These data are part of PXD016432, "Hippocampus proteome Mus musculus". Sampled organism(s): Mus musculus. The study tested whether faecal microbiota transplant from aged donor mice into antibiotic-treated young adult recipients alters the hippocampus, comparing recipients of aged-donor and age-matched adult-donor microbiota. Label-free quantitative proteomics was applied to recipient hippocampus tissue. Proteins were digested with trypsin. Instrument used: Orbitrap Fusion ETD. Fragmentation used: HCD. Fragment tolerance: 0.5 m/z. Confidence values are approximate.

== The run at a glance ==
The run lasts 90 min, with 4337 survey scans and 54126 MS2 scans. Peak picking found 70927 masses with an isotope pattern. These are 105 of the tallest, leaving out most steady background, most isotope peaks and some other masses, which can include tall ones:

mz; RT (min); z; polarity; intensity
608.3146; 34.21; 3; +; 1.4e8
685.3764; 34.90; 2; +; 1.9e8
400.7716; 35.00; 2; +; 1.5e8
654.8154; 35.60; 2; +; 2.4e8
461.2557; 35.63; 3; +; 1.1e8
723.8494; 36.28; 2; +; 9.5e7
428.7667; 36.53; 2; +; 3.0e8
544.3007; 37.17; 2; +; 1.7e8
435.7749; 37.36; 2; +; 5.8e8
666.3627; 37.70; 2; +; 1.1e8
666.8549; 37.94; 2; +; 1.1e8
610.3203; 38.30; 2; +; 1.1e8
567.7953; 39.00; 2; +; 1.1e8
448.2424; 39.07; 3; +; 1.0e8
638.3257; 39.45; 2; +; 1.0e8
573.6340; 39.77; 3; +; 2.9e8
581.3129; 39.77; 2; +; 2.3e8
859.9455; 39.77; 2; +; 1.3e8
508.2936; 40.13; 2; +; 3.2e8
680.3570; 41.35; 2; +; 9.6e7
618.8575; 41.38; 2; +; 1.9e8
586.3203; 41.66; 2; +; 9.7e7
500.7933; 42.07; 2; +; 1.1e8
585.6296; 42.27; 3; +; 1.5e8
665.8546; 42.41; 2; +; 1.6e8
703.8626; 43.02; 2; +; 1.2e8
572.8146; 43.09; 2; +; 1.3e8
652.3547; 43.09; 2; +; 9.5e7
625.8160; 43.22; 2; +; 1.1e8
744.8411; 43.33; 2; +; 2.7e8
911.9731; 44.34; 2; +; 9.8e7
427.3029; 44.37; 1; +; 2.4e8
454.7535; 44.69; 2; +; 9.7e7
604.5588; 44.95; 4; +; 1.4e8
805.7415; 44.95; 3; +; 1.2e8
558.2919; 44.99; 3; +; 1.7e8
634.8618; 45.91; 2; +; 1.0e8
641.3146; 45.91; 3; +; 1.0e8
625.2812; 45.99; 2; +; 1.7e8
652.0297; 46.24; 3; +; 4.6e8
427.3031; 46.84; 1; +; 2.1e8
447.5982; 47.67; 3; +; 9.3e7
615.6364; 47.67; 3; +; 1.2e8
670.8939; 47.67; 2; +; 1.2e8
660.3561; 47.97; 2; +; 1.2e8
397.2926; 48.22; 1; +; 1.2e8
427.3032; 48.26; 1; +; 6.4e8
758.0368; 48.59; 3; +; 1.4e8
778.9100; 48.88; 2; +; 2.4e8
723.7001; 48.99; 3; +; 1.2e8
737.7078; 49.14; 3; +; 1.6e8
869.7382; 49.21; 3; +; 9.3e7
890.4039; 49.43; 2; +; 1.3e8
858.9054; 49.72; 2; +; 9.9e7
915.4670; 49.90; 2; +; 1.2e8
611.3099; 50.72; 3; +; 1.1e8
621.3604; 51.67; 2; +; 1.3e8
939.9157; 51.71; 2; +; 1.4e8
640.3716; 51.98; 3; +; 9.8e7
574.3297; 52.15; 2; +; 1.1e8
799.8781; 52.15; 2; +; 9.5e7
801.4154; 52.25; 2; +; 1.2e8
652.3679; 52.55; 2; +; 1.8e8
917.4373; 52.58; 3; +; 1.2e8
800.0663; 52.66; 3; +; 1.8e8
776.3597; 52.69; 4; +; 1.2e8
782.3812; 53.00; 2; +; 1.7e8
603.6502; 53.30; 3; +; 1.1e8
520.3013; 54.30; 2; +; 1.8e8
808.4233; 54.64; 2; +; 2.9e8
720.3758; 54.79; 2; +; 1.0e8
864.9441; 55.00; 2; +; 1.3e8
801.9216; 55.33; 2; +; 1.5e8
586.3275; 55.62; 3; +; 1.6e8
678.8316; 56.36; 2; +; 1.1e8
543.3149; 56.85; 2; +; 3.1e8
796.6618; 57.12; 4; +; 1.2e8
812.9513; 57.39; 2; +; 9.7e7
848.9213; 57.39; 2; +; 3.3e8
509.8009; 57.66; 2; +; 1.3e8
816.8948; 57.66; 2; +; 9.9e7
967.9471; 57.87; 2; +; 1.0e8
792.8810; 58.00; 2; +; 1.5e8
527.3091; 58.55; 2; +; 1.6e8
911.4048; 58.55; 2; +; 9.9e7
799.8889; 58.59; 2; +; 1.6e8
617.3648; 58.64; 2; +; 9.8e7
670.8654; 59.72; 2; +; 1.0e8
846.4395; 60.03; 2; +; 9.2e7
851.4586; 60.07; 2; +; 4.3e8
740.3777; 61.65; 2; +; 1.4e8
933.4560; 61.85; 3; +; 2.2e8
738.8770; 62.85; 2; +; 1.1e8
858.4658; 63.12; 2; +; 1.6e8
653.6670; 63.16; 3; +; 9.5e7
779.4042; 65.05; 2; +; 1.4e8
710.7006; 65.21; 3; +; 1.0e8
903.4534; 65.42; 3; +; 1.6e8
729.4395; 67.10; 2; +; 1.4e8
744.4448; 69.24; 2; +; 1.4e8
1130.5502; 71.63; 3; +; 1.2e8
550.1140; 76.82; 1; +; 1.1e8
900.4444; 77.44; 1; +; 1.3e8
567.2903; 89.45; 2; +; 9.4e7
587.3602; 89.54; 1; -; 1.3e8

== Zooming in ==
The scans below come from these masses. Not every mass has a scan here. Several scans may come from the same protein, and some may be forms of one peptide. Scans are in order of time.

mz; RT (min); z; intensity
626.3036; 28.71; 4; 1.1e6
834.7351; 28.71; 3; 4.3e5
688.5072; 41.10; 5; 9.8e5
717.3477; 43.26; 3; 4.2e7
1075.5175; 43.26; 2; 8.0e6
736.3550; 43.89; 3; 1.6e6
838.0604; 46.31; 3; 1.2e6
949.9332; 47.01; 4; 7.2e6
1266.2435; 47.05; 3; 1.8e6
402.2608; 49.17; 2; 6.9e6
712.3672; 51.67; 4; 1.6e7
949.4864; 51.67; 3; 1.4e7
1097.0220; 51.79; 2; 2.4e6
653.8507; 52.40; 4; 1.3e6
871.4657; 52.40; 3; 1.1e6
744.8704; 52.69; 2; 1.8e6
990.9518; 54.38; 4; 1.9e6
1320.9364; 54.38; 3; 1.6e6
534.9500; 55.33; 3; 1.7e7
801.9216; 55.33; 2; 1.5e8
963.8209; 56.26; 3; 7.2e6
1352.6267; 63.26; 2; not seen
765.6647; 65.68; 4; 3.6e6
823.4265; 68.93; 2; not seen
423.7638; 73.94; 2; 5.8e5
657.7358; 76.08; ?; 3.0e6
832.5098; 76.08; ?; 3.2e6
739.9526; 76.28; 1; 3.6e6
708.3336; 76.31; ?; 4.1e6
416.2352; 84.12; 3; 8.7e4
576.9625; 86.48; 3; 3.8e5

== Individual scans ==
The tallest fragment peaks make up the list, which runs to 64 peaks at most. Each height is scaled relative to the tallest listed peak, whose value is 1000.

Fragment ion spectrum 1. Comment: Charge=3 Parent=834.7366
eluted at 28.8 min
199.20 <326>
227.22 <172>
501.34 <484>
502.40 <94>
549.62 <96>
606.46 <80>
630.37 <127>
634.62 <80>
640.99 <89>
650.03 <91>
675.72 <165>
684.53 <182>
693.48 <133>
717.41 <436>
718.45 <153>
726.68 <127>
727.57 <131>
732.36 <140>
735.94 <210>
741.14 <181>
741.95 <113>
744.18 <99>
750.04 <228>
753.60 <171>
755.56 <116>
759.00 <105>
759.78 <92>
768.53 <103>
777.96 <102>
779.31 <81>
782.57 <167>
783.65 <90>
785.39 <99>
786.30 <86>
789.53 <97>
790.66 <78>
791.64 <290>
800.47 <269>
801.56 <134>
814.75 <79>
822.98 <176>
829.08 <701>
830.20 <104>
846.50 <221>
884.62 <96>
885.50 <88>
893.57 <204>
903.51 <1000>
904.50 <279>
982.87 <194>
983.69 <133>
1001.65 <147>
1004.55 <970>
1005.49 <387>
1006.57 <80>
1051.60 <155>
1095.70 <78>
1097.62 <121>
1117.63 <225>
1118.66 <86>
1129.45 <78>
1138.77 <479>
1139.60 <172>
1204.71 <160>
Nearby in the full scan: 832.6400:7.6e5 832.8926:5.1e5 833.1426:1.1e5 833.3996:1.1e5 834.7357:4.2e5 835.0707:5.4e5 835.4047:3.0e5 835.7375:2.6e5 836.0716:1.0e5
Peak assignments: {"y4": 501.34, "y5": 630.37, "y6": 717.41, "y7": 846.50, "y8": 903.51, "y9": 1004.55, "y10": 1117.63, "y11": 1204.71, "y19^2": 1051.60, "y21^2": 1138.77, "b2": 227.22, "b7": 755.56, "b10": 1097.62, "b10^2": 549.62, "b11^2": 606.46, "b12^2": 650.03, "b13^2": 693.48, "b14^2": 750.04, "b15^2": 800.47, "b17^2": 893.57, "b19^2": 1001.65, "y21-18^2": 1129.45, "b12-18^2": 640.99, "b13-18^2": 684.53, "b14-18^2": 741.14, "b17-18^2": 884.62, "a2": 199.20, "y4+i": 502.40, "y6+i": 718.45, "y8+i": 904.50, "y9+i": 1005.49, "y10+i": 1118.66}
Peptide: IISSHGC(+57.02)KVDNSSLTGESEPQTR
Assignment confidence: very strong, 99%
Runners-up: n/a

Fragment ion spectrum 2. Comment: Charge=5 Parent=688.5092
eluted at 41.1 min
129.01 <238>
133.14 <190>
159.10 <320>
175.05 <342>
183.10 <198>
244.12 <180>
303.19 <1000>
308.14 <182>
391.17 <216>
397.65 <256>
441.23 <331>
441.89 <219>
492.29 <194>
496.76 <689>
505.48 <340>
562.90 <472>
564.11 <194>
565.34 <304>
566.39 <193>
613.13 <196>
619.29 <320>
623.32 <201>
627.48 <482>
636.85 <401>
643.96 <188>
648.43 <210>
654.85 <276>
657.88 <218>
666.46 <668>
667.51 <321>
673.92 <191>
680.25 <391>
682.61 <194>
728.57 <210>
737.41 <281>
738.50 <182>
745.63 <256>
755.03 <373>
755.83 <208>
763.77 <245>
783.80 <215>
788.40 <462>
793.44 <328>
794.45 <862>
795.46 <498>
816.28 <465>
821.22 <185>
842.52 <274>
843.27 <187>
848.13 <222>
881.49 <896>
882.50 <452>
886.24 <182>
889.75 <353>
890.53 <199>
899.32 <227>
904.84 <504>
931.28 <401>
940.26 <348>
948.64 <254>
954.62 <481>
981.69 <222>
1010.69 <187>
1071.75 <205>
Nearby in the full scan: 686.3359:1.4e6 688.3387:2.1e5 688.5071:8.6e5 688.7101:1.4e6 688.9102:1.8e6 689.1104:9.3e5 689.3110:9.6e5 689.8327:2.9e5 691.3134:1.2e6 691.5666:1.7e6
Peak assignments: {"y1": 175.05, "y2": 303.19, "y4": 565.34, "y5": 666.46, "y6": 737.41, "y7": 794.45, "y8": 881.49, "y8^2": 441.23, "y9^2": 505.48, "y10^2": 562.90, "y11^2": 627.48, "y13^2": 728.57, "y16^2": 886.24, "y17^2": 954.62, "y20^3": 755.03, "y21^3": 793.44, "y22^3": 842.52, "b14^2": 899.32, "y5-18": 648.43, "imm(W)": 159.10, "y5+i": 667.51, "y7+i": 795.46, "y8+i": 882.50}
Peptide: (+57.02)-MTVAHMWFDNQIHEADTTEDQSGATFDKR
Assignment confidence: very weak, 25%
Runners-up: M(+57.02)TVAHMWFDNQIHEADTTEDQSGATFDKR - very weak, 10%; MTVAHM(+57.02)WFDNQIHEADTTEDQSGATFDKR - very weak, 10%; MTVAH(+57.02)MWFDNQIHEADTTEDQSGATFDKR - very weak, 10%; something else - weak, 45%

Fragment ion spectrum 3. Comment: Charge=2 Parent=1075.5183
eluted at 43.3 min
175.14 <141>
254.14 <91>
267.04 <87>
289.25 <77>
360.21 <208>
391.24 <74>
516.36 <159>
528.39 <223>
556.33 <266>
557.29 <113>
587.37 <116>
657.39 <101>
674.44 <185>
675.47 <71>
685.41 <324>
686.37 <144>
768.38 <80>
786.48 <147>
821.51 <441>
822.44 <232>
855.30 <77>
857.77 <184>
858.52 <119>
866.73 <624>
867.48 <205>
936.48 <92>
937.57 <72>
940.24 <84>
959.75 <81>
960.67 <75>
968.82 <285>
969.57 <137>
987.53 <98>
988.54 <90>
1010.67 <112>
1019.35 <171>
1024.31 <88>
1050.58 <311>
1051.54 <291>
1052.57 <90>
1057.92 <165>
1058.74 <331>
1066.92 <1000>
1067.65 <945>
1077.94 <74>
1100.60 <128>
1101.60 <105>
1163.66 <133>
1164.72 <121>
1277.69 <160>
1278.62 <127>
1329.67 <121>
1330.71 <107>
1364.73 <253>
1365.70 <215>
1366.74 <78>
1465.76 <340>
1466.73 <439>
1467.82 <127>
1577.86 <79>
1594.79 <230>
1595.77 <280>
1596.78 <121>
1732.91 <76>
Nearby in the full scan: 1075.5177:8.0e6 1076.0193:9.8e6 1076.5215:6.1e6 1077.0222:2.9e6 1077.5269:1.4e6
Peak assignments: {"y1": 175.14, "y2": 289.25, "y3": 360.21, "y5": 516.36, "y6": 587.37, "y7": 674.44, "y8": 821.51, "y9": 936.48, "y10": 1050.58, "y11": 1163.66, "y12": 1277.69, "y13": 1364.73, "y14": 1465.76, "y15": 1594.79, "y16^2": 866.73, "y17^2": 940.24, "y18^2": 968.82, "y19^2": 1019.35, "b5": 556.33, "b6": 685.41, "b7": 786.48, "b9": 987.53, "b10": 1100.60, "b12": 1329.67, "y15-17": 1577.86, "b3-18": 254.14, "b7-18": 768.38, "b8-18": 855.30, "b9-18": 969.57, "a4": 391.24, "a5": 528.39, "a6 or y7-17": 657.39, "parent-18^2": 1066.92, "b5+i": 557.29, "y7+i": 675.47, "b6+i": 686.37, "y8+i": 822.44, "b10+i": 1101.60, "y11+i": 1164.72, "y12+i": 1278.62, "b12+i": 1330.71, "y13+i": 1365.70, "y15+i": 1595.77}
Peptide: LTGFHETSNINDFSAGVANR
Assignment confidence: very strong, 99%
Runners-up: n/a

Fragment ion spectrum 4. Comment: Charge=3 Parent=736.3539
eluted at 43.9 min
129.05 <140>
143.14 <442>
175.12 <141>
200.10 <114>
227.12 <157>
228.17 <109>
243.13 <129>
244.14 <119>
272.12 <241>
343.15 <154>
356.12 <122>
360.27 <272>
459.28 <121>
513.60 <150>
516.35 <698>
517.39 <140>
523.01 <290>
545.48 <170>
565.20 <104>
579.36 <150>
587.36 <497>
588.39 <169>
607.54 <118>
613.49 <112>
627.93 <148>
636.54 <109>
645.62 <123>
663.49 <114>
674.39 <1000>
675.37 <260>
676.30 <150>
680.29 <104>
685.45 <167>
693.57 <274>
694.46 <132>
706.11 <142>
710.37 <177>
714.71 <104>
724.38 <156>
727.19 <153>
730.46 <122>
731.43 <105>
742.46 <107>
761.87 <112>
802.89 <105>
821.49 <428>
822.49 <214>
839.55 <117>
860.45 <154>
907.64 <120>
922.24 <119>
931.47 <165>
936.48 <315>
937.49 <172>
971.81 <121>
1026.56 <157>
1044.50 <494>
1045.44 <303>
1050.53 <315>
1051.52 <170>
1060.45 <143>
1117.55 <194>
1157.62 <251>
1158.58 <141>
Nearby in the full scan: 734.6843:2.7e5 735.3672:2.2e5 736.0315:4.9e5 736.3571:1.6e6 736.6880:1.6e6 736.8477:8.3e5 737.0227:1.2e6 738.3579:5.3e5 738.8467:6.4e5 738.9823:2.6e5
Compared with scan 3, the neutral mass is about 57.02 Da heavier. Recurring here: scan 3's y1, y3, y5, y6, y7, y8, y9 and y10. Shifted by that mass: that scan's b6 to 742.46, b9 to 1044.50, b10 to 1157.62.
Peak assignments: {"y1": 175.12, "y3": 360.27, "y4": 459.28, "y5": 516.35, "y6": 587.36, "y7": 674.39, "y8": 821.49, "y9": 936.48, "y10": 1050.53, "b6": 742.46, "b9": 1044.50, "b9^2": 523.01, "b10": 1157.62, "b10^2": 579.36, "b11^2": 636.54, "a1": 143.14, "b2 or y2-17": 272.12, "b6-18 or y14-18^2": 724.38, "parent-18^3": 730.46, "y5+i": 517.39, "y6+i": 588.39, "y7+i": 675.37, "y8+i": 822.49, "y9+i": 937.49, "b9+i": 1045.44, "y10+i": 1051.52, "b10+i": 1158.58}
Peptide: (+57.02)-LTGFHETSNINDFSAGVANR
Assignment confidence: weak, 50%
Runners-up: LTGFH(+57.02)ETSNINDFSAGVANR - very weak, 20%; something else - very weak, 30%

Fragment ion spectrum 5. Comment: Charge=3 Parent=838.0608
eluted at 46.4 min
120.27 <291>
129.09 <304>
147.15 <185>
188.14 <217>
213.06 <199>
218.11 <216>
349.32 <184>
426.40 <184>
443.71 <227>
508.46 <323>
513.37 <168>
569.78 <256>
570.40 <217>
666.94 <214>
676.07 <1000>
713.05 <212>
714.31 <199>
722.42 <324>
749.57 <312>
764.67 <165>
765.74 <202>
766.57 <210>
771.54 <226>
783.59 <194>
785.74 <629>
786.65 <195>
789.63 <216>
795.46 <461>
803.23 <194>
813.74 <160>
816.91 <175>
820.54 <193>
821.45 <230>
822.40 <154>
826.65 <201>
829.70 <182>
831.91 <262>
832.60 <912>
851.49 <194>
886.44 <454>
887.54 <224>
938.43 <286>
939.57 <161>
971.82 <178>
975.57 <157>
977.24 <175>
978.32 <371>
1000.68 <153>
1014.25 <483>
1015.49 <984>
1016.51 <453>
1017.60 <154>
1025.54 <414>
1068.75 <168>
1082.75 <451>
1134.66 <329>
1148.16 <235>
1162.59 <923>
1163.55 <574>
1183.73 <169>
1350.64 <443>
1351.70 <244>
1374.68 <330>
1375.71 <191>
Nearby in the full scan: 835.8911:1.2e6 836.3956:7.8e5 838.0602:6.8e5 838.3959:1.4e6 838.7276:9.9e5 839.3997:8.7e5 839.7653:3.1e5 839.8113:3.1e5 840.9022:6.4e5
Peak assignments: {"y1": 147.15, "y2": 218.11, "y3": 349.32, "y6": 714.31, "y7": 851.49, "y7^2": 426.40, "y8": 938.43, "y9": 1025.54, "y9^2": 513.37, "y10^2": 569.78, "y12": 1350.64, "y12^2": 676.07, "y13^2": 749.57, "y14^2": 813.74, "b6": 771.54, "b7": 886.44, "b7^2": 443.71, "b8": 1015.49, "b8^2": 508.46, "b9": 1162.59, "b11": 1374.68, "b17^2": 1014.25, "b18^2": 1082.75, "b18^3": 722.42, "b19^2": 1148.16, "b19^3": 765.74, "b20^2": 1183.73, "b20^3": 789.63, "y1-18": 129.09, "y12-18^2 or y17^3": 666.94, "b7+i": 887.54, "y8+i": 939.57, "b8+i": 1016.51, "b9+i": 1163.55, "y12+i": 1351.70, "b11+i": 1375.71}
Peptide: LRFPAE(+57.02)DEFPDLSSHNNHMAK
Assignment confidence: very weak, 15%
Runners-up: (+57.02)-LRFPAEDEFPDLSSHNNHMAK - very weak, 15%; something else - moderate, 70%

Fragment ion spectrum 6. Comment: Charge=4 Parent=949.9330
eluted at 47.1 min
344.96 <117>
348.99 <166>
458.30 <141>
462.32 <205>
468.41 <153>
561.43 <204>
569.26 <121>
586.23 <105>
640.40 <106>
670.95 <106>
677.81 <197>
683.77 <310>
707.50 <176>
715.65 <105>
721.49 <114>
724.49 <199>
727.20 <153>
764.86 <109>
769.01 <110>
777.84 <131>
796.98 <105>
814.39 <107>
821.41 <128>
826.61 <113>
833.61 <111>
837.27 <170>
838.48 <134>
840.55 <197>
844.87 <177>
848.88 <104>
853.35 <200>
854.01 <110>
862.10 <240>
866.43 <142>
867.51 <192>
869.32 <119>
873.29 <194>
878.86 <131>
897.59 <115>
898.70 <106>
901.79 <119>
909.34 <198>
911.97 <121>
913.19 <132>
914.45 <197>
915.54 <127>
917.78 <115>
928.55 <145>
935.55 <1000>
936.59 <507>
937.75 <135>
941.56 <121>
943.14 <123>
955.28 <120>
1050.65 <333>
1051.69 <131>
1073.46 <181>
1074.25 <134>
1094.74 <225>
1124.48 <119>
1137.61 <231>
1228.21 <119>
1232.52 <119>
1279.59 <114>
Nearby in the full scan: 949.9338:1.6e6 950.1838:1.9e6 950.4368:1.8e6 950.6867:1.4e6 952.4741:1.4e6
Peak assignments: {"y4": 462.32, "y5": 561.43, "y6": 724.49, "y7": 838.48, "y8": 935.55, "y8^2": 468.41, "y9": 1050.65, "b4": 458.30, "b5": 586.23, "b11": 1279.59, "b15^2": 862.10, "b18^3": 683.77, "y6-17": 707.50, "b5-17": 569.26, "y8+i": 936.59, "y9+i": 1051.69}
Peptide: (+43.01)-HGGYQPSDEHKTDLNPDNLQGGDDLDPNYVLSSR
Assignment confidence: strong, 90%
Runners-up: n/a

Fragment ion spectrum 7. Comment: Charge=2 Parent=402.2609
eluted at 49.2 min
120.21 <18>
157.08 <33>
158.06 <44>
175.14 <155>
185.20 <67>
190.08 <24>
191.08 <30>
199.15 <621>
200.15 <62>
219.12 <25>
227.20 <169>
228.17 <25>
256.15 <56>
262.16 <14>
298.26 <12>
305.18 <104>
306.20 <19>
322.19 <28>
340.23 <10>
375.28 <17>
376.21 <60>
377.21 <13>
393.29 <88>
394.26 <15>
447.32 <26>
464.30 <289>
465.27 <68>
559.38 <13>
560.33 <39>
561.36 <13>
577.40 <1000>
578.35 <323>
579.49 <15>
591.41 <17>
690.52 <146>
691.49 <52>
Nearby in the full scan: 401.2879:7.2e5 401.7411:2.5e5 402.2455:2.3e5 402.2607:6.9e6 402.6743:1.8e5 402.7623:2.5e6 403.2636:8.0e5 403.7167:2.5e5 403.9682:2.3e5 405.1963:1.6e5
Peak assignments: {"y1": 175.14, "y4": 464.30, "y5": 577.40, "y6": 690.52, "b2": 227.20, "y1-18": 157.08, "y1-17": 158.06, "y2-17": 305.18, "y3-17": 376.21, "y4-17": 447.32, "y5-17": 560.33, "a2": 199.15, "y3-17+i": 377.21, "y4+i": 465.27, "y5-17+i": 561.36, "y5+i": 578.35, "y6+i": 691.49}
Peptide: IILAAFR
Assignment confidence: very strong, 99%
Runners-up: n/a

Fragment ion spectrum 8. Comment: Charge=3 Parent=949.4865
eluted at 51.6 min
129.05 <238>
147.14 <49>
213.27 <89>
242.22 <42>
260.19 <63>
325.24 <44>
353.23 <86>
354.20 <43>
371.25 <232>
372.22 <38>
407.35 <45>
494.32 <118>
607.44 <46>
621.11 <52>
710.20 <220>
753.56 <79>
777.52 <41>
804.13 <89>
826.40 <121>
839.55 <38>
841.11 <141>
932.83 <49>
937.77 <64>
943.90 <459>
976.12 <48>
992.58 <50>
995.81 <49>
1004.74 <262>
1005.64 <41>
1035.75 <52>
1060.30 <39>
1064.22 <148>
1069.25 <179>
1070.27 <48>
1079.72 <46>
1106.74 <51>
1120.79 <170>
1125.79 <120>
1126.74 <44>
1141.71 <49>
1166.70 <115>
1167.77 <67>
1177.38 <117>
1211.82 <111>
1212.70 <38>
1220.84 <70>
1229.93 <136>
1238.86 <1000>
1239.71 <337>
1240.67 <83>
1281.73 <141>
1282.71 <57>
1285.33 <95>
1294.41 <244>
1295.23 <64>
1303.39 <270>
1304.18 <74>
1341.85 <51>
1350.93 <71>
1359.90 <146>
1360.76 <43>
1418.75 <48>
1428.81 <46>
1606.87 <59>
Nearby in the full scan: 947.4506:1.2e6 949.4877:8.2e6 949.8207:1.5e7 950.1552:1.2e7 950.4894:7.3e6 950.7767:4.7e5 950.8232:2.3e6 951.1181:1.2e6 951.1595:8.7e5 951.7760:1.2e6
Peak assignments: {"y1": 147.14, "y2": 260.19, "y3": 407.35, "y4": 494.32, "y5": 607.44, "y7": 777.52, "y9": 992.58, "y10": 1079.72, "y11": 1166.70, "y12": 1281.73, "y13": 1418.75, "y13^2": 710.20, "y14^2": 753.56, "y15": 1606.87, "y15^2": 804.13, "y19^2": 976.12, "y20^2": 1004.74, "y21^2": 1069.25, "y22^2": 1125.79, "y24^2": 1238.86, "y24^3": 826.40, "y25^2": 1303.39, "y26^2": 1359.90, "b3": 371.25, "b7": 839.55, "b11": 1141.71, "b14": 1428.81, "b16^2": 841.11, "b20^2": 1035.75, "b21^2": 1064.22, "b22^2": 1120.79, "b23^2": 1177.38, "b24^2": 1220.84, "y1-18": 129.05, "b3-18": 353.23, "b24-18^2": 1211.82, "b25-18^2": 1285.33, "b25^2 or y25-18^2": 1294.41, "parent-18^3": 943.90, "b3+i": 372.22, "y11+i": 1167.77, "y12+i": 1282.71}
Peptide: KIEPELEGSSAVTSHDSSTNGLISFIK
Assignment confidence: very strong, 99%
Runners-up: n/a

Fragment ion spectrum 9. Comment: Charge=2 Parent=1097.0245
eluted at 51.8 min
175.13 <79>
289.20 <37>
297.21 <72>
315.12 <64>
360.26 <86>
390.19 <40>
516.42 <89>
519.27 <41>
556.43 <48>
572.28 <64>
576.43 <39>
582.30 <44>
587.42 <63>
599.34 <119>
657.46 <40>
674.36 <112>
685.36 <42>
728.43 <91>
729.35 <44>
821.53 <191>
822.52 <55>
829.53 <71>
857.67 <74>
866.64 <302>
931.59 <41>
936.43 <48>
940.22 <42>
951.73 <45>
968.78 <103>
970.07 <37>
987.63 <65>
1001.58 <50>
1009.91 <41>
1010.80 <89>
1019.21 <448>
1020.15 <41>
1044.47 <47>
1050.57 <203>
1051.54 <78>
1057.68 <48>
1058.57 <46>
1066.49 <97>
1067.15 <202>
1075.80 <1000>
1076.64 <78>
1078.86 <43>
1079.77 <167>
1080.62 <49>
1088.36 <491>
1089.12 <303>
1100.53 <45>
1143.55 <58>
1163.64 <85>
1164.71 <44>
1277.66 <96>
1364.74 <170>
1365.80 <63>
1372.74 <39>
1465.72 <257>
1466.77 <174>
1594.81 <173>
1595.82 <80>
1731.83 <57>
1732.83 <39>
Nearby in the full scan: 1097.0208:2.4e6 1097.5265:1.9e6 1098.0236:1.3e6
Compared with scan 3, the neutral mass is about 43.01 Da heavier. The peaks in common include scan 3's y12, y13, y14, y15, y16^2, y17^2, y18^2 and y19^2. Moved by the same mass: scan 3's b5 to 599.34, b6 to 728.43, b7 to 829.53, b10 to 1143.55, b12 to 1372.74.
Peak assignments: {"y1": 175.13, "y2": 289.20, "y3": 360.26, "y5": 516.42, "y6": 587.42, "y7": 674.36, "y8": 821.53, "y9": 936.43, "y10": 1050.57, "y11": 1163.64, "y12": 1277.66, "y13": 1364.74, "y14": 1465.72, "y15": 1594.81, "y16": 1731.83, "y16^2": 866.64, "y17^2": 940.22, "y18^2": 968.78, "y19^2": 1019.21, "b3": 315.12, "b5": 599.34, "b6": 728.43, "b7": 829.53, "b10": 1143.55, "b12": 1372.74, "y7-17": 657.46, "b3-18": 297.21, "parent-18^2": 1088.36, "b6+i": 729.35, "y8+i": 822.52, "y10+i": 1051.54, "y11+i": 1164.71, "y13+i": 1365.80, "y14+i": 1466.77, "y15+i": 1595.82, "y16+i": 1732.83}
Peptide: (+43.01)-LTGFHETSNINDFSAGVANR
Assignment confidence: strong, 85%
Runners-up: something else - very weak, 15%

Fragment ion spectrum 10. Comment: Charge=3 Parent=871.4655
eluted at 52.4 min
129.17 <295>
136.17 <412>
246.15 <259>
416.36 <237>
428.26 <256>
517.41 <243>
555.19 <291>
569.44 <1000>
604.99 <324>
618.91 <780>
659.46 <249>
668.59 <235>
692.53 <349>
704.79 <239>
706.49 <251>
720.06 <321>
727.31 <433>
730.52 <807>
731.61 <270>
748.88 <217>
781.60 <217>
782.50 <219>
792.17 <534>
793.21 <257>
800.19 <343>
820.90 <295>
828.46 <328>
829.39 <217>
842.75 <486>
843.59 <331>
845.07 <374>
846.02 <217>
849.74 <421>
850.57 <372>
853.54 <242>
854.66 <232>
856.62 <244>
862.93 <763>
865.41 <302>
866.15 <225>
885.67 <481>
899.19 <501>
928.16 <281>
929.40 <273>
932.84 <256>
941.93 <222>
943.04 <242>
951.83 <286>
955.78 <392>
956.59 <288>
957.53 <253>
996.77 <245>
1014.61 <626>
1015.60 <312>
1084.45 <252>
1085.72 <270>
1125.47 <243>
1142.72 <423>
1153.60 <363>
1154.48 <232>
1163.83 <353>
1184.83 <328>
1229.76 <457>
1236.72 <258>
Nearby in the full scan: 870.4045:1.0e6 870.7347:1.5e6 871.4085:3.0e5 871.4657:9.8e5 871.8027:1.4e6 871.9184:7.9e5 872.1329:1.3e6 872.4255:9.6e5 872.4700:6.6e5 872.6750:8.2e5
Peak assignments: {"y2": 246.15, "y4": 416.36, "y5": 517.41, "y7": 659.46, "y8": 730.52, "y9": 843.59, "y11": 1014.61, "y12": 1085.72, "y13": 1142.72, "y14": 1229.76, "b11^2": 569.44, "b12": 1236.72, "b12^2": 618.91, "b13^2": 692.53, "b16^2": 800.19, "b17^2": 828.46, "b18^2": 885.67, "b19^2": 941.93, "y1-18": 129.17, "y8+i": 731.61, "y11+i": 1015.60}
Peptide: TKEQASH(+57.02)LGGAVFSGAGNIAAATGLVK
Assignment confidence: very weak, 15%
Runners-up: TKE(+57.02)QASHLGGAVFSGAGNIAAATGLVK - very weak, 5%; TK(+57.02)EQASHLGGAVFSGAGNIAAATGLVK - very weak, 5%; something else - moderate, 75%

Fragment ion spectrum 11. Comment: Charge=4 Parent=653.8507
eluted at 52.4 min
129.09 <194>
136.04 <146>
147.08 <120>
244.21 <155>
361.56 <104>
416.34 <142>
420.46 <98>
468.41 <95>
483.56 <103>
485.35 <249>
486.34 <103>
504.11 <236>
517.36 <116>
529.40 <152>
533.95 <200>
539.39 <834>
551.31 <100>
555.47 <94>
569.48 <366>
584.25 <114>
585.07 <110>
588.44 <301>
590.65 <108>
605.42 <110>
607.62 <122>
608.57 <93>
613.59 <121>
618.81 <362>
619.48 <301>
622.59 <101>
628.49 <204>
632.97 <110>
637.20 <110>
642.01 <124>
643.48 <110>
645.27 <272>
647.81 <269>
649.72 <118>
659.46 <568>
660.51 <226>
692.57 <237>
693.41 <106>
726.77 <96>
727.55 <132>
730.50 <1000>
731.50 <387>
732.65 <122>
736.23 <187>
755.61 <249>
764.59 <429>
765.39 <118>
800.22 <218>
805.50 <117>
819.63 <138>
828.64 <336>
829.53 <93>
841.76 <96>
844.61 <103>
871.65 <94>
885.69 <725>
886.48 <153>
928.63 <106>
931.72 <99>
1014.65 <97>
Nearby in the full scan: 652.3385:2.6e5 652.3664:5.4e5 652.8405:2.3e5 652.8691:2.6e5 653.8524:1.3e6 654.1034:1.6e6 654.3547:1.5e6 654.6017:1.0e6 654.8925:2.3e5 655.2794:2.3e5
Peak assignments: {"y1": 147.08, "y4": 416.34, "y5": 517.36, "y6": 588.44, "y7": 659.46, "y8": 730.50, "y11": 1014.65, "b4^2": 244.21, "b6": 645.27, "b7^2": 420.46, "b11^2": 569.48, "b12^2": 618.81, "b13^2": 692.57, "b14^2": 736.23, "b15^2": 764.59, "b16^2": 800.22, "b17^2": 828.64, "b18^2": 885.69, "y1-18": 129.09, "b15-18^2": 755.61, "b17-18^2": 819.63, "b10^2 or b16^3": 533.95, "parent-18^4": 649.72, "y7+i": 660.51, "y8+i": 731.50}
Peptide: TKEQASH(+57.02)LGGAVFSGAGNIAAATGLVK
Assignment confidence: moderate, 65%
Runners-up: something else - very weak, 35%

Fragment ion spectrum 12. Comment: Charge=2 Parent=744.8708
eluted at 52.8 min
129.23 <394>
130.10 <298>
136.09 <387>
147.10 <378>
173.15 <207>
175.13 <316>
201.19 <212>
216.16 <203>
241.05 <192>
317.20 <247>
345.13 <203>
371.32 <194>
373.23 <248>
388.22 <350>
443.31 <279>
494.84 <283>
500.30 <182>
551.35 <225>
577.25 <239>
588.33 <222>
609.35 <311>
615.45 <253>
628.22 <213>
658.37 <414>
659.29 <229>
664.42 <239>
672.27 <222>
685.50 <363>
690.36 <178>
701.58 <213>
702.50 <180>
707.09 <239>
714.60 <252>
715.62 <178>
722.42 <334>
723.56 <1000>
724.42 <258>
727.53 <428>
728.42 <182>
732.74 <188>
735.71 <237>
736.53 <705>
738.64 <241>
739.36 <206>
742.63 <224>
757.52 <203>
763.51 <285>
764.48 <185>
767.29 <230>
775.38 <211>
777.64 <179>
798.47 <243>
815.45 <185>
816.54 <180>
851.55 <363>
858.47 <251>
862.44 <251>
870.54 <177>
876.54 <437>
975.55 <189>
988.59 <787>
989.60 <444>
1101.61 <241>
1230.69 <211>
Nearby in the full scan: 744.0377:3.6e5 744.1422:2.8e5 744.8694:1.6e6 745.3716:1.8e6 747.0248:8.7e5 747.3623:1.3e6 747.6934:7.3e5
Peak assignments: {"y1": 147.10, "y3": 317.20, "y5": 609.35, "y6": 722.42, "y7": 851.55, "y8": 988.59, "y8^2": 494.84, "y9": 1101.61, "y9^2": 551.35, "y10": 1230.69, "b3": 388.22, "b6": 767.29, "b10^2": 615.45, "y1-18": 129.23, "b2-18": 241.05, "b7-18": 862.44, "a6": 739.36, "imm(Y)": 136.09, "y8+i": 989.60}
Peptide: (+43.01)-SQELHELYEGLK
Assignment confidence: moderate, 75%
Runners-up: something else - very weak, 25%

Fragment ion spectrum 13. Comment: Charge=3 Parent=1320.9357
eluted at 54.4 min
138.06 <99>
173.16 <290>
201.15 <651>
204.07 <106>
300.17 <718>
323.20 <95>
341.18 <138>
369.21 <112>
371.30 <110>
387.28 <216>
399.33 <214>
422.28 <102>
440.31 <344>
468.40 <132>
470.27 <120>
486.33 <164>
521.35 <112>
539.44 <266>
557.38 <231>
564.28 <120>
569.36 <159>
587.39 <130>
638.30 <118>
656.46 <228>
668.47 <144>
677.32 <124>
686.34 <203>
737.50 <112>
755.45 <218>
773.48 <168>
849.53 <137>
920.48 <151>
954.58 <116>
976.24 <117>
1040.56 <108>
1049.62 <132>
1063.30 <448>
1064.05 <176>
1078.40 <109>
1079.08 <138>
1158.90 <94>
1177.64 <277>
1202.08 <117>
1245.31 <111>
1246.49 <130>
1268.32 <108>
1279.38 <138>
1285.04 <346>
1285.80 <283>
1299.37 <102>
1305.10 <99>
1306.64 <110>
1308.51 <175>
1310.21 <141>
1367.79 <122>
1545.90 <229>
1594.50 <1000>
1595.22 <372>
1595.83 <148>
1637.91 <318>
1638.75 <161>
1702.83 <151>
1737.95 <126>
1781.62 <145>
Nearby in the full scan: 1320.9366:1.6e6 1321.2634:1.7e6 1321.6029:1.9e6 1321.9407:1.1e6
Peak assignments: {"y5": 564.28, "y6": 677.32, "y8": 849.53, "y9": 920.48, "y10": 1049.62, "y12": 1177.64, "y13": 1306.64, "y22^2": 1202.08, "y24^2": 1310.21, "y25^2": 1367.79, "y28^2": 1545.90, "y29^2": 1594.50, "y30^2": 1637.91, "y32^2": 1737.95, "y33^2": 1781.62, "b2": 201.15, "b3": 300.17, "b4": 399.33, "b5": 486.33, "b6": 557.38, "b7": 686.34, "b8": 773.48, "b5-18": 468.40, "b7-18": 668.47, "b8-18": 755.45, "a2": 173.16, "a4": 371.30, "y29^3 or b20^2": 1063.30, "y21^2 or y32^3": 1158.90}
Peptide: TVVVSAESPPQMDESSC(+57.02)PSHQTWLEGAEATALAC(+57.02)SAR picked at isotope +1
Assignment confidence: strong, 85%
Runners-up: something else - very weak, 15%

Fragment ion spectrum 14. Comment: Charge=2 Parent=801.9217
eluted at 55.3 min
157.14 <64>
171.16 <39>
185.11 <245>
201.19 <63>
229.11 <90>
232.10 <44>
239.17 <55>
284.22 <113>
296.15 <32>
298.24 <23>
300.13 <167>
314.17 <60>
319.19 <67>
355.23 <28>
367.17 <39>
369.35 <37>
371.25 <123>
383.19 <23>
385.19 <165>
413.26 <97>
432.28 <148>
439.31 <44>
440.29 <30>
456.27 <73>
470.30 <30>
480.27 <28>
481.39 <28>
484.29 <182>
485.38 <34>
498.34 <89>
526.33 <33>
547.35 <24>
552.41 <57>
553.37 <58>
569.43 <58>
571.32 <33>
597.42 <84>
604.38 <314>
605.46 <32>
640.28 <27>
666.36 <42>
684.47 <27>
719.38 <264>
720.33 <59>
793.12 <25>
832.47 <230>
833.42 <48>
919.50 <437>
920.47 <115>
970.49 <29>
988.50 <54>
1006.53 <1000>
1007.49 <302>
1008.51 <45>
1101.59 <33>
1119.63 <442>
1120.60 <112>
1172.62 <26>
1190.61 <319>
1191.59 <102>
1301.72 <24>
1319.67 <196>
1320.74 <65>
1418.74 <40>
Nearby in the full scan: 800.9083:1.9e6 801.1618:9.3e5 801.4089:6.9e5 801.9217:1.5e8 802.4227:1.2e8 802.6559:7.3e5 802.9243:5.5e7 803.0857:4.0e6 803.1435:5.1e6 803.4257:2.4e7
Peak assignments: {"y2": 232.10, "y3": 319.19, "y4": 432.28, "y5": 547.35, "y6": 604.38, "y7": 719.38, "y8": 832.47, "y9": 919.50, "y10": 1006.53, "y11": 1119.63, "y12": 1190.61, "y13": 1319.67, "y14": 1418.74, "b2": 185.11, "b3": 284.22, "b4": 413.26, "b5": 484.29, "b6": 597.42, "b7": 684.47, "y10-18": 988.50, "y11-18": 1101.59, "y12-18": 1172.62, "y13-18": 1301.72, "b7-18": 666.36, "a4": 385.19, "a5": 456.27, "a6": 569.43, "parent-18^2": 793.12, "b5+i": 485.38, "y6+i": 605.46, "y7+i": 720.33, "y8+i": 833.42, "y9+i": 920.47, "y10+i": 1007.49, "y11+i": 1120.60, "y12+i": 1191.59, "y13+i": 1320.74}
Peptide: LAVEALSSLDGDLSGR
Assignment confidence: very strong, 99%
Runners-up: n/a

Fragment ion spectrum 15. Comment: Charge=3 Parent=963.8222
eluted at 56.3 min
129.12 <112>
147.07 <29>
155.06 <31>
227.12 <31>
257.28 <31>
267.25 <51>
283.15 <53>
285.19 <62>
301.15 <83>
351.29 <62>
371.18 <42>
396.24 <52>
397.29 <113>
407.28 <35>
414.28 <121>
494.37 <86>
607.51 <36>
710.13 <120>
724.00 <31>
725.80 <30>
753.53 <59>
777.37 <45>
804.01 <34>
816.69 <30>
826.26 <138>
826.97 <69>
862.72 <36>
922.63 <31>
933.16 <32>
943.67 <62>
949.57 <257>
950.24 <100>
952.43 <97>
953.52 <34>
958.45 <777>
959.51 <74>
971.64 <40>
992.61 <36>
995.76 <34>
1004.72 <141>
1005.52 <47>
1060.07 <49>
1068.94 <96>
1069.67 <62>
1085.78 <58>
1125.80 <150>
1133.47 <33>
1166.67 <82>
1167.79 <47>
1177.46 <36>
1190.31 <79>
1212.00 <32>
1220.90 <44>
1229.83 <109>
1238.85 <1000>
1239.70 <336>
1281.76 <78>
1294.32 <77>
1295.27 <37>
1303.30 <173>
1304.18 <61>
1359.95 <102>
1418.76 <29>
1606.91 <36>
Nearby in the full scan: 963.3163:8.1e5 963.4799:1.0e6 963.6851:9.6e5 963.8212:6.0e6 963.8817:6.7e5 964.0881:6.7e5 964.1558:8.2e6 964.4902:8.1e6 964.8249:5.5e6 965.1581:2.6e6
Compared with scan 8, the neutral mass is about 43.01 Da heavier. The peaks in common include that scan's y15^2, y20^2, y21^2, y22^2, y24^2, y24^3, y25^2 and y26^2. Moved by the same mass, divided by the ion's charge: that scan's b3 to 414.28, b16^2 to 862.72.
Peak assignments: {"y1": 147.07, "y3": 407.28, "y4": 494.37, "y5": 607.51, "y7": 777.37, "y9": 992.61, "y11": 1166.67, "y12": 1281.76, "y13": 1418.76, "y13^2": 710.13, "y15": 1606.91, "y15^2": 804.01, "y20^2": 1004.72, "y21^2": 1068.94, "y22^2": 1125.80, "y24^2": 1238.85, "y24^3": 826.26, "y25^2": 1303.30, "y26^2": 1359.95, "b2": 285.19, "b3": 414.28, "b16^2": 862.72, "b18^2": 949.57, "y1-18": 129.12, "y21-18^2": 1060.07, "y24-18^2": 1229.83, "y25-18^2": 1294.32, "b2-18": 267.25, "b3-18": 396.24, "b3-17": 397.29, "b8-17": 922.63, "a2": 257.28, "y11+i": 1167.79}
Peptide: (+43.01)-KIEPELEGSSAVTSHDSSTNGLISFIK
Assignment confidence: moderate, 80%
Runners-up: K(+43.01)IEPELEGSSAVTSHDSSTNGLISFIK - very weak, 10%; something else - very weak, 10%

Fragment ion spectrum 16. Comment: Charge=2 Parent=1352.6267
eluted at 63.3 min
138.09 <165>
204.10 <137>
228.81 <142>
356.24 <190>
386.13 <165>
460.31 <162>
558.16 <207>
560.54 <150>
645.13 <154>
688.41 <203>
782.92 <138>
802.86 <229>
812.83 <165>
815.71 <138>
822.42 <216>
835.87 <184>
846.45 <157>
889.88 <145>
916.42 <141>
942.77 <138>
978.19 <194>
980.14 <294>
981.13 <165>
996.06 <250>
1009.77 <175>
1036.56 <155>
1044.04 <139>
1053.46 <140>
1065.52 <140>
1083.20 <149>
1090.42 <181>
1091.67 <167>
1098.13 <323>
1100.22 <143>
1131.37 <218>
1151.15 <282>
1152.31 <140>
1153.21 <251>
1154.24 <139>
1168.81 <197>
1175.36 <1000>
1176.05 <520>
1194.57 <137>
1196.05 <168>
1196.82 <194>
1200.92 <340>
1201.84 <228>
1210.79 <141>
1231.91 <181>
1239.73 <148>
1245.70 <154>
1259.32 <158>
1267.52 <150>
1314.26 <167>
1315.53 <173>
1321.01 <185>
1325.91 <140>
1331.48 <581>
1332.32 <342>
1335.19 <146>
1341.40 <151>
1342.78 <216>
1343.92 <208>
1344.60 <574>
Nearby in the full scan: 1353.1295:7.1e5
Peak assignments: no ion series assigned
Peptide: no reliable match

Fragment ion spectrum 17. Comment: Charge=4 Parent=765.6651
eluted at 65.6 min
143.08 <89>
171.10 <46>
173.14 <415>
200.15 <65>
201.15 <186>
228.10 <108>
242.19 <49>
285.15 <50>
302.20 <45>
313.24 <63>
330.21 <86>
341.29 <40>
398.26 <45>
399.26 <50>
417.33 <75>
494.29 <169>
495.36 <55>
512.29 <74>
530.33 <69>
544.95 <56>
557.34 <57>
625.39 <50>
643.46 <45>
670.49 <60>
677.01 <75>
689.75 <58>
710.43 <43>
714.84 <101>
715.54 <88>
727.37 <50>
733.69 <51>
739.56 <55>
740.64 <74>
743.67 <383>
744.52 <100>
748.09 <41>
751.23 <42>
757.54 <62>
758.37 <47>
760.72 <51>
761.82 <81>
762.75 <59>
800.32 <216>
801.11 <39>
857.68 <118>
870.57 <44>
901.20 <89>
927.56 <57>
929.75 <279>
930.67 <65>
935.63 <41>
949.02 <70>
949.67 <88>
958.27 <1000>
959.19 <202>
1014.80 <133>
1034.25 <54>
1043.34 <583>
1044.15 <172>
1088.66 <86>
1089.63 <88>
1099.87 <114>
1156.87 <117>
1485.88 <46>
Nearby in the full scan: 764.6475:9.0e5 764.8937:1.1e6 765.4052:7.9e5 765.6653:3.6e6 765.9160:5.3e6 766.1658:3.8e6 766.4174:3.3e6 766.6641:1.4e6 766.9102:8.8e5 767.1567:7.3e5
Peak assignments: {"y4": 494.29, "y8": 935.63, "b2": 201.15, "b3": 302.20, "b4": 417.33, "b5": 530.33, "b6": 643.46, "b7": 757.54, "b8": 870.57, "b9": 927.56, "y16-18^2": 901.20, "b4-18": 399.26, "b5-18": 512.29, "b6-18": 625.39, "a2": 173.14, "y4+i": 495.36}
Peptide: SITDIINIGIGGSDLGPLM(+57.02)VTEALKPYSK
Assignment confidence: very weak, 30%
Runners-up: something else - moderate, 70%

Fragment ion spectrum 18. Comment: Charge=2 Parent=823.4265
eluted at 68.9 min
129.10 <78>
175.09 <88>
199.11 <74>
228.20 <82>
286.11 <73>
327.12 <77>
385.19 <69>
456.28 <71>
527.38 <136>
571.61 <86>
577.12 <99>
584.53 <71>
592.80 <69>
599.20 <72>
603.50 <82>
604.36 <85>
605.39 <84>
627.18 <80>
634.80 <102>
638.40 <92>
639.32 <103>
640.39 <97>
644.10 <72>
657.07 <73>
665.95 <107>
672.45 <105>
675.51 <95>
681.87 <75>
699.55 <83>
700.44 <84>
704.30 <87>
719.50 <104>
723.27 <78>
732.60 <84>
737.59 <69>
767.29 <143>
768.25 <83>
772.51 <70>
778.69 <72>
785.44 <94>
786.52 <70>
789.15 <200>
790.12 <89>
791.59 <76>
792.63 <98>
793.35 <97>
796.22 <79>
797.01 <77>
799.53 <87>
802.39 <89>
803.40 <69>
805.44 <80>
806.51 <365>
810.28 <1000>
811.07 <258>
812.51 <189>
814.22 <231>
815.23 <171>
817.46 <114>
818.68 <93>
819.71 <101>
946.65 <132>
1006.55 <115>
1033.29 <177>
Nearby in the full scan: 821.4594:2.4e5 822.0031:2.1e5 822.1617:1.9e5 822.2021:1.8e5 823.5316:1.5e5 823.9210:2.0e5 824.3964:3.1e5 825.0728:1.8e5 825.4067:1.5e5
Peak assignments: {"y1": 175.09, "y6": 604.36, "y7": 719.50, "y10": 1006.55, "b2": 228.20, "b3": 327.12, "b4": 456.28, "b5": 527.38, "b6": 640.39, "a1": 129.10, "a7": 699.55}
Peptide: (+43.01)-LAVEALSSLDGDLSGR
Assignment confidence: weak, 40%
Runners-up: something else - weak, 60%

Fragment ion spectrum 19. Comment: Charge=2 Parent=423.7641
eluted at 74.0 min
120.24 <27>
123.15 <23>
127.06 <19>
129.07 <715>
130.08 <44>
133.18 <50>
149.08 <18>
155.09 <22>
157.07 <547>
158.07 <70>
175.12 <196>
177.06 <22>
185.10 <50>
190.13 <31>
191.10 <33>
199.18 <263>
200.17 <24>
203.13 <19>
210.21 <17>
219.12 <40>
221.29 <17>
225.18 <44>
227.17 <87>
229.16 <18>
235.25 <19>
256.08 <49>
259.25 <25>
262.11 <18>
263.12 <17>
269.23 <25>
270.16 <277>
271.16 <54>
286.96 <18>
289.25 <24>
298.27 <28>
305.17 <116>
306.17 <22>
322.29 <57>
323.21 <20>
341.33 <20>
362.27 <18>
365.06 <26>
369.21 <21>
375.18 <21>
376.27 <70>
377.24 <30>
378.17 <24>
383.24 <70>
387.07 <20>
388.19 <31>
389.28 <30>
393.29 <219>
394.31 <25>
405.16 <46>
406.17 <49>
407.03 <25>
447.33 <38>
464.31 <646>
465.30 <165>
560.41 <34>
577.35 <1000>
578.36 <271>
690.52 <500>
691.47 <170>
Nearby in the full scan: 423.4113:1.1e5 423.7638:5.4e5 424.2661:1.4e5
Relative to scan 7, the neutral mass is about 43.01 Da heavier. Shared peaks include that scan's y1, y4, y5 and y6. Shifted by that mass: scan 7's b2 to 270.16.
Peak assignments: {"y1": 175.12, "y2": 322.29, "y3": 393.29, "y4": 464.31, "y5": 577.35, "y6": 690.52, "b1": 157.07, "b2": 270.16, "b3": 383.24, "y2-17": 305.17, "y3-18": 375.18, "y3-17": 376.27, "y4-17": 447.33, "y5-17": 560.41, "a1": 129.07, "y3+i": 394.31, "y4+i": 465.30, "y5+i": 578.36, "y6+i": 691.47}
Peptide: (+43.01)-IILAAFR
Assignment confidence: strong, 85%
Runners-up: something else - very weak, 15%

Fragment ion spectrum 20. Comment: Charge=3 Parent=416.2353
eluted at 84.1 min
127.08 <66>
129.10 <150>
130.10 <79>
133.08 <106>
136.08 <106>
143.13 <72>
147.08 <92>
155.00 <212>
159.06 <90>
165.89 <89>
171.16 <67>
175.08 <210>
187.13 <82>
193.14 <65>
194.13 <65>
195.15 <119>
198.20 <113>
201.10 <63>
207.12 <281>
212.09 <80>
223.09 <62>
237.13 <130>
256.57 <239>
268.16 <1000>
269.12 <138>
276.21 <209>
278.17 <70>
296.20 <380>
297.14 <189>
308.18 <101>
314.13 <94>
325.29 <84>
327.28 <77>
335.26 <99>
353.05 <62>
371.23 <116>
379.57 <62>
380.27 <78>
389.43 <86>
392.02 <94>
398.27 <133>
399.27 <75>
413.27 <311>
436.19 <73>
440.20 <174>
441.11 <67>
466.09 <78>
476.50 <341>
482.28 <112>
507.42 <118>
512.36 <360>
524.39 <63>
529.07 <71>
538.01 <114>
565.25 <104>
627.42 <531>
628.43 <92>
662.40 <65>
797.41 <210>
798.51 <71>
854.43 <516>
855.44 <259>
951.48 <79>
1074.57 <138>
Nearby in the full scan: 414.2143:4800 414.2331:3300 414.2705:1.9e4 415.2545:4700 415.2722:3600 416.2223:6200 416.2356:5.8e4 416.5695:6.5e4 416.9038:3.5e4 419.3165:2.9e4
Peak assignments: {"y1": 175.08, "y4": 507.42, "b4": 512.36, "b4^2": 256.57, "b5": 627.42, "b5^2": 314.13, "b7": 797.41, "a1": 129.10, "b5+i": 628.43, "b7+i": 798.51}
Peptide: RILEDLGFQR
Assignment confidence: very strong, 98%
Runners-up: n/a

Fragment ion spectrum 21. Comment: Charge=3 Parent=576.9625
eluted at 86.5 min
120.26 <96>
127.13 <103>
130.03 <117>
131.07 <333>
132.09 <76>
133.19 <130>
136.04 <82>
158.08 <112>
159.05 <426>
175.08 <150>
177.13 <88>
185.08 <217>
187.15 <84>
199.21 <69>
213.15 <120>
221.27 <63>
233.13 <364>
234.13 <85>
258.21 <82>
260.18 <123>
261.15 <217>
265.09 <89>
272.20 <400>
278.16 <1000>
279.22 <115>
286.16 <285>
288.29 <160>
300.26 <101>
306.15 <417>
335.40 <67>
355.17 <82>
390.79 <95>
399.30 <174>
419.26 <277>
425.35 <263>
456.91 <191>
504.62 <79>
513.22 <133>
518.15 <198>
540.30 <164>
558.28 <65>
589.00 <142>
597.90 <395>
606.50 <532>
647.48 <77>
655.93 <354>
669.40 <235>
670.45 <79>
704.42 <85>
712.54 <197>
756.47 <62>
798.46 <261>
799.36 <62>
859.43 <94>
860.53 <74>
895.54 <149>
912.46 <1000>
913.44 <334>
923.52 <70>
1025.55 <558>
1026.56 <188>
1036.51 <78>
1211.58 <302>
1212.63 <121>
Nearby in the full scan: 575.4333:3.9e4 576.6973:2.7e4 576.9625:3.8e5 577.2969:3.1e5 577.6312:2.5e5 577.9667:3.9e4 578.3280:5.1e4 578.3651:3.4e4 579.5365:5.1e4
Peak assignments: {"y1": 175.08, "y2": 288.29, "y3": 425.35, "y3^2": 213.15, "y4": 540.30, "y5": 669.40, "y5^2": 335.40, "y6": 798.46, "y7": 912.46, "y7^2": 456.91, "y8": 1025.55, "y8^2": 513.22, "y9": 1211.58, "y9^2": 606.50, "y10^2": 655.93, "b2": 306.15, "b3": 419.26, "b5": 704.42, "y1-17": 158.08, "y6-18^2": 390.79, "a1": 131.07, "a2": 278.16, "y11^2 or b11-18^2": 712.54, "imm(F)": 120.26, "y5+i": 670.45, "y6+i": 799.36, "y7+i": 913.44, "y8+i": 1026.56, "y9+i": 1212.63}
Peptide: (+57.02)-TFLVWINEEDHLR
Assignment confidence: moderate, 70%
Runners-up: something else - very weak, 30%

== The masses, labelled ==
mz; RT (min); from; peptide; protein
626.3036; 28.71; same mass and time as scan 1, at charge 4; IISSHGC(+57.02)KVDNSSLTGESEPQTR; Atp1a2
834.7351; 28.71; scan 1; IISSHGC(+57.02)KVDNSSLTGESEPQTR; Atp1a2
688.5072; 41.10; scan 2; (+57.02)-MTVAHMWFDNQIHEADTTEDQSGATFDKR (only a guess); Atp1a2, if the peptide is right
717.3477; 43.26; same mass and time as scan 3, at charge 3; LTGFHETSNINDFSAGVANR; Glul
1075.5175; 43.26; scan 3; LTGFHETSNINDFSAGVANR; Glul
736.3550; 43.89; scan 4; (+57.02)-LTGFHETSNINDFSAGVANR (uncertain); Glul, if the peptide is right
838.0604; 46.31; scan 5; LRFPAE(+57.02)DEFPDLSSHNNHMAK (only a guess); Ckb, if the peptide is right
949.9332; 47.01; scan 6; (+43.01)-HGGYQPSDEHKTDLNPDNLQGGDDLDPNYVLSSR; Ckb
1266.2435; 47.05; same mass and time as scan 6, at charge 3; (+43.01)-HGGYQPSDEHKTDLNPDNLQGGDDLDPNYVLSSR; Ckb
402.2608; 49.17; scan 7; IILAAFR; Atp6v1h
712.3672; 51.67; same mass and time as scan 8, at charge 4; KIEPELEGSSAVTSHDSSTNGLISFIK; Gpi
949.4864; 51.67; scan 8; KIEPELEGSSAVTSHDSSTNGLISFIK; Gpi
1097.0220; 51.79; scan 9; (+43.01)-LTGFHETSNINDFSAGVANR; Glul
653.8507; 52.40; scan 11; TKEQASH(+57.02)LGGAVFSGAGNIAAATGLVK (uncertain); Sncb, if the peptide is right
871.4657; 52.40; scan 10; TKEQASH(+57.02)LGGAVFSGAGNIAAATGLVK (only a guess); Sncb, if the peptide is right
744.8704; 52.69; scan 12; (+43.01)-SQELHELYEGLK (uncertain); Pdxk, if the peptide is right
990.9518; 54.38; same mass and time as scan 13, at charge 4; TVVVSAESPPQMDESSC(+57.02)PSHQTWLEGAEATALAC(+57.02)SAR picked at isotope +1; Icam5
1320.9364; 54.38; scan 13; TVVVSAESPPQMDESSC(+57.02)PSHQTWLEGAEATALAC(+57.02)SAR picked at isotope +1; Icam5
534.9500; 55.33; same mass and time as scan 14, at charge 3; LAVEALSSLDGDLSGR; Ckb
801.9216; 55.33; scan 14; LAVEALSSLDGDLSGR; Ckb
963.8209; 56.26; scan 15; (+43.01)-KIEPELEGSSAVTSHDSSTNGLISFIK (site uncertain); Gpi
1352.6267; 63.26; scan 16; unknown; -
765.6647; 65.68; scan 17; SITDIINIGIGGSDLGPLM(+57.02)VTEALKPYSK (only a guess); Gpi, if the peptide is right
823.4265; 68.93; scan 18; (+43.01)-LAVEALSSLDGDLSGR (only a guess); Ckb, if the peptide is right
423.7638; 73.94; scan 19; (+43.01)-IILAAFR; Atp6v1h
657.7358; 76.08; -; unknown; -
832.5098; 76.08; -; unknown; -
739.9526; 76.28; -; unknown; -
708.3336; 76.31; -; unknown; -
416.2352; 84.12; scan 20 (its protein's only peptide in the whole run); RILEDLGFQR; Mreg (rests on one peptide)
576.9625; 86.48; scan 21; (+57.02)-TFLVWINEEDHLR (uncertain); Ckb, if the peptide is right

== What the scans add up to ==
- Scans 6 and 14: 2 peptides of Creatine kinase B-type (Ckb, Q04447). These scans cover residues 97-130 and 157-172 of its 381 residues. Scans 5, 18 and 21 may belong here too.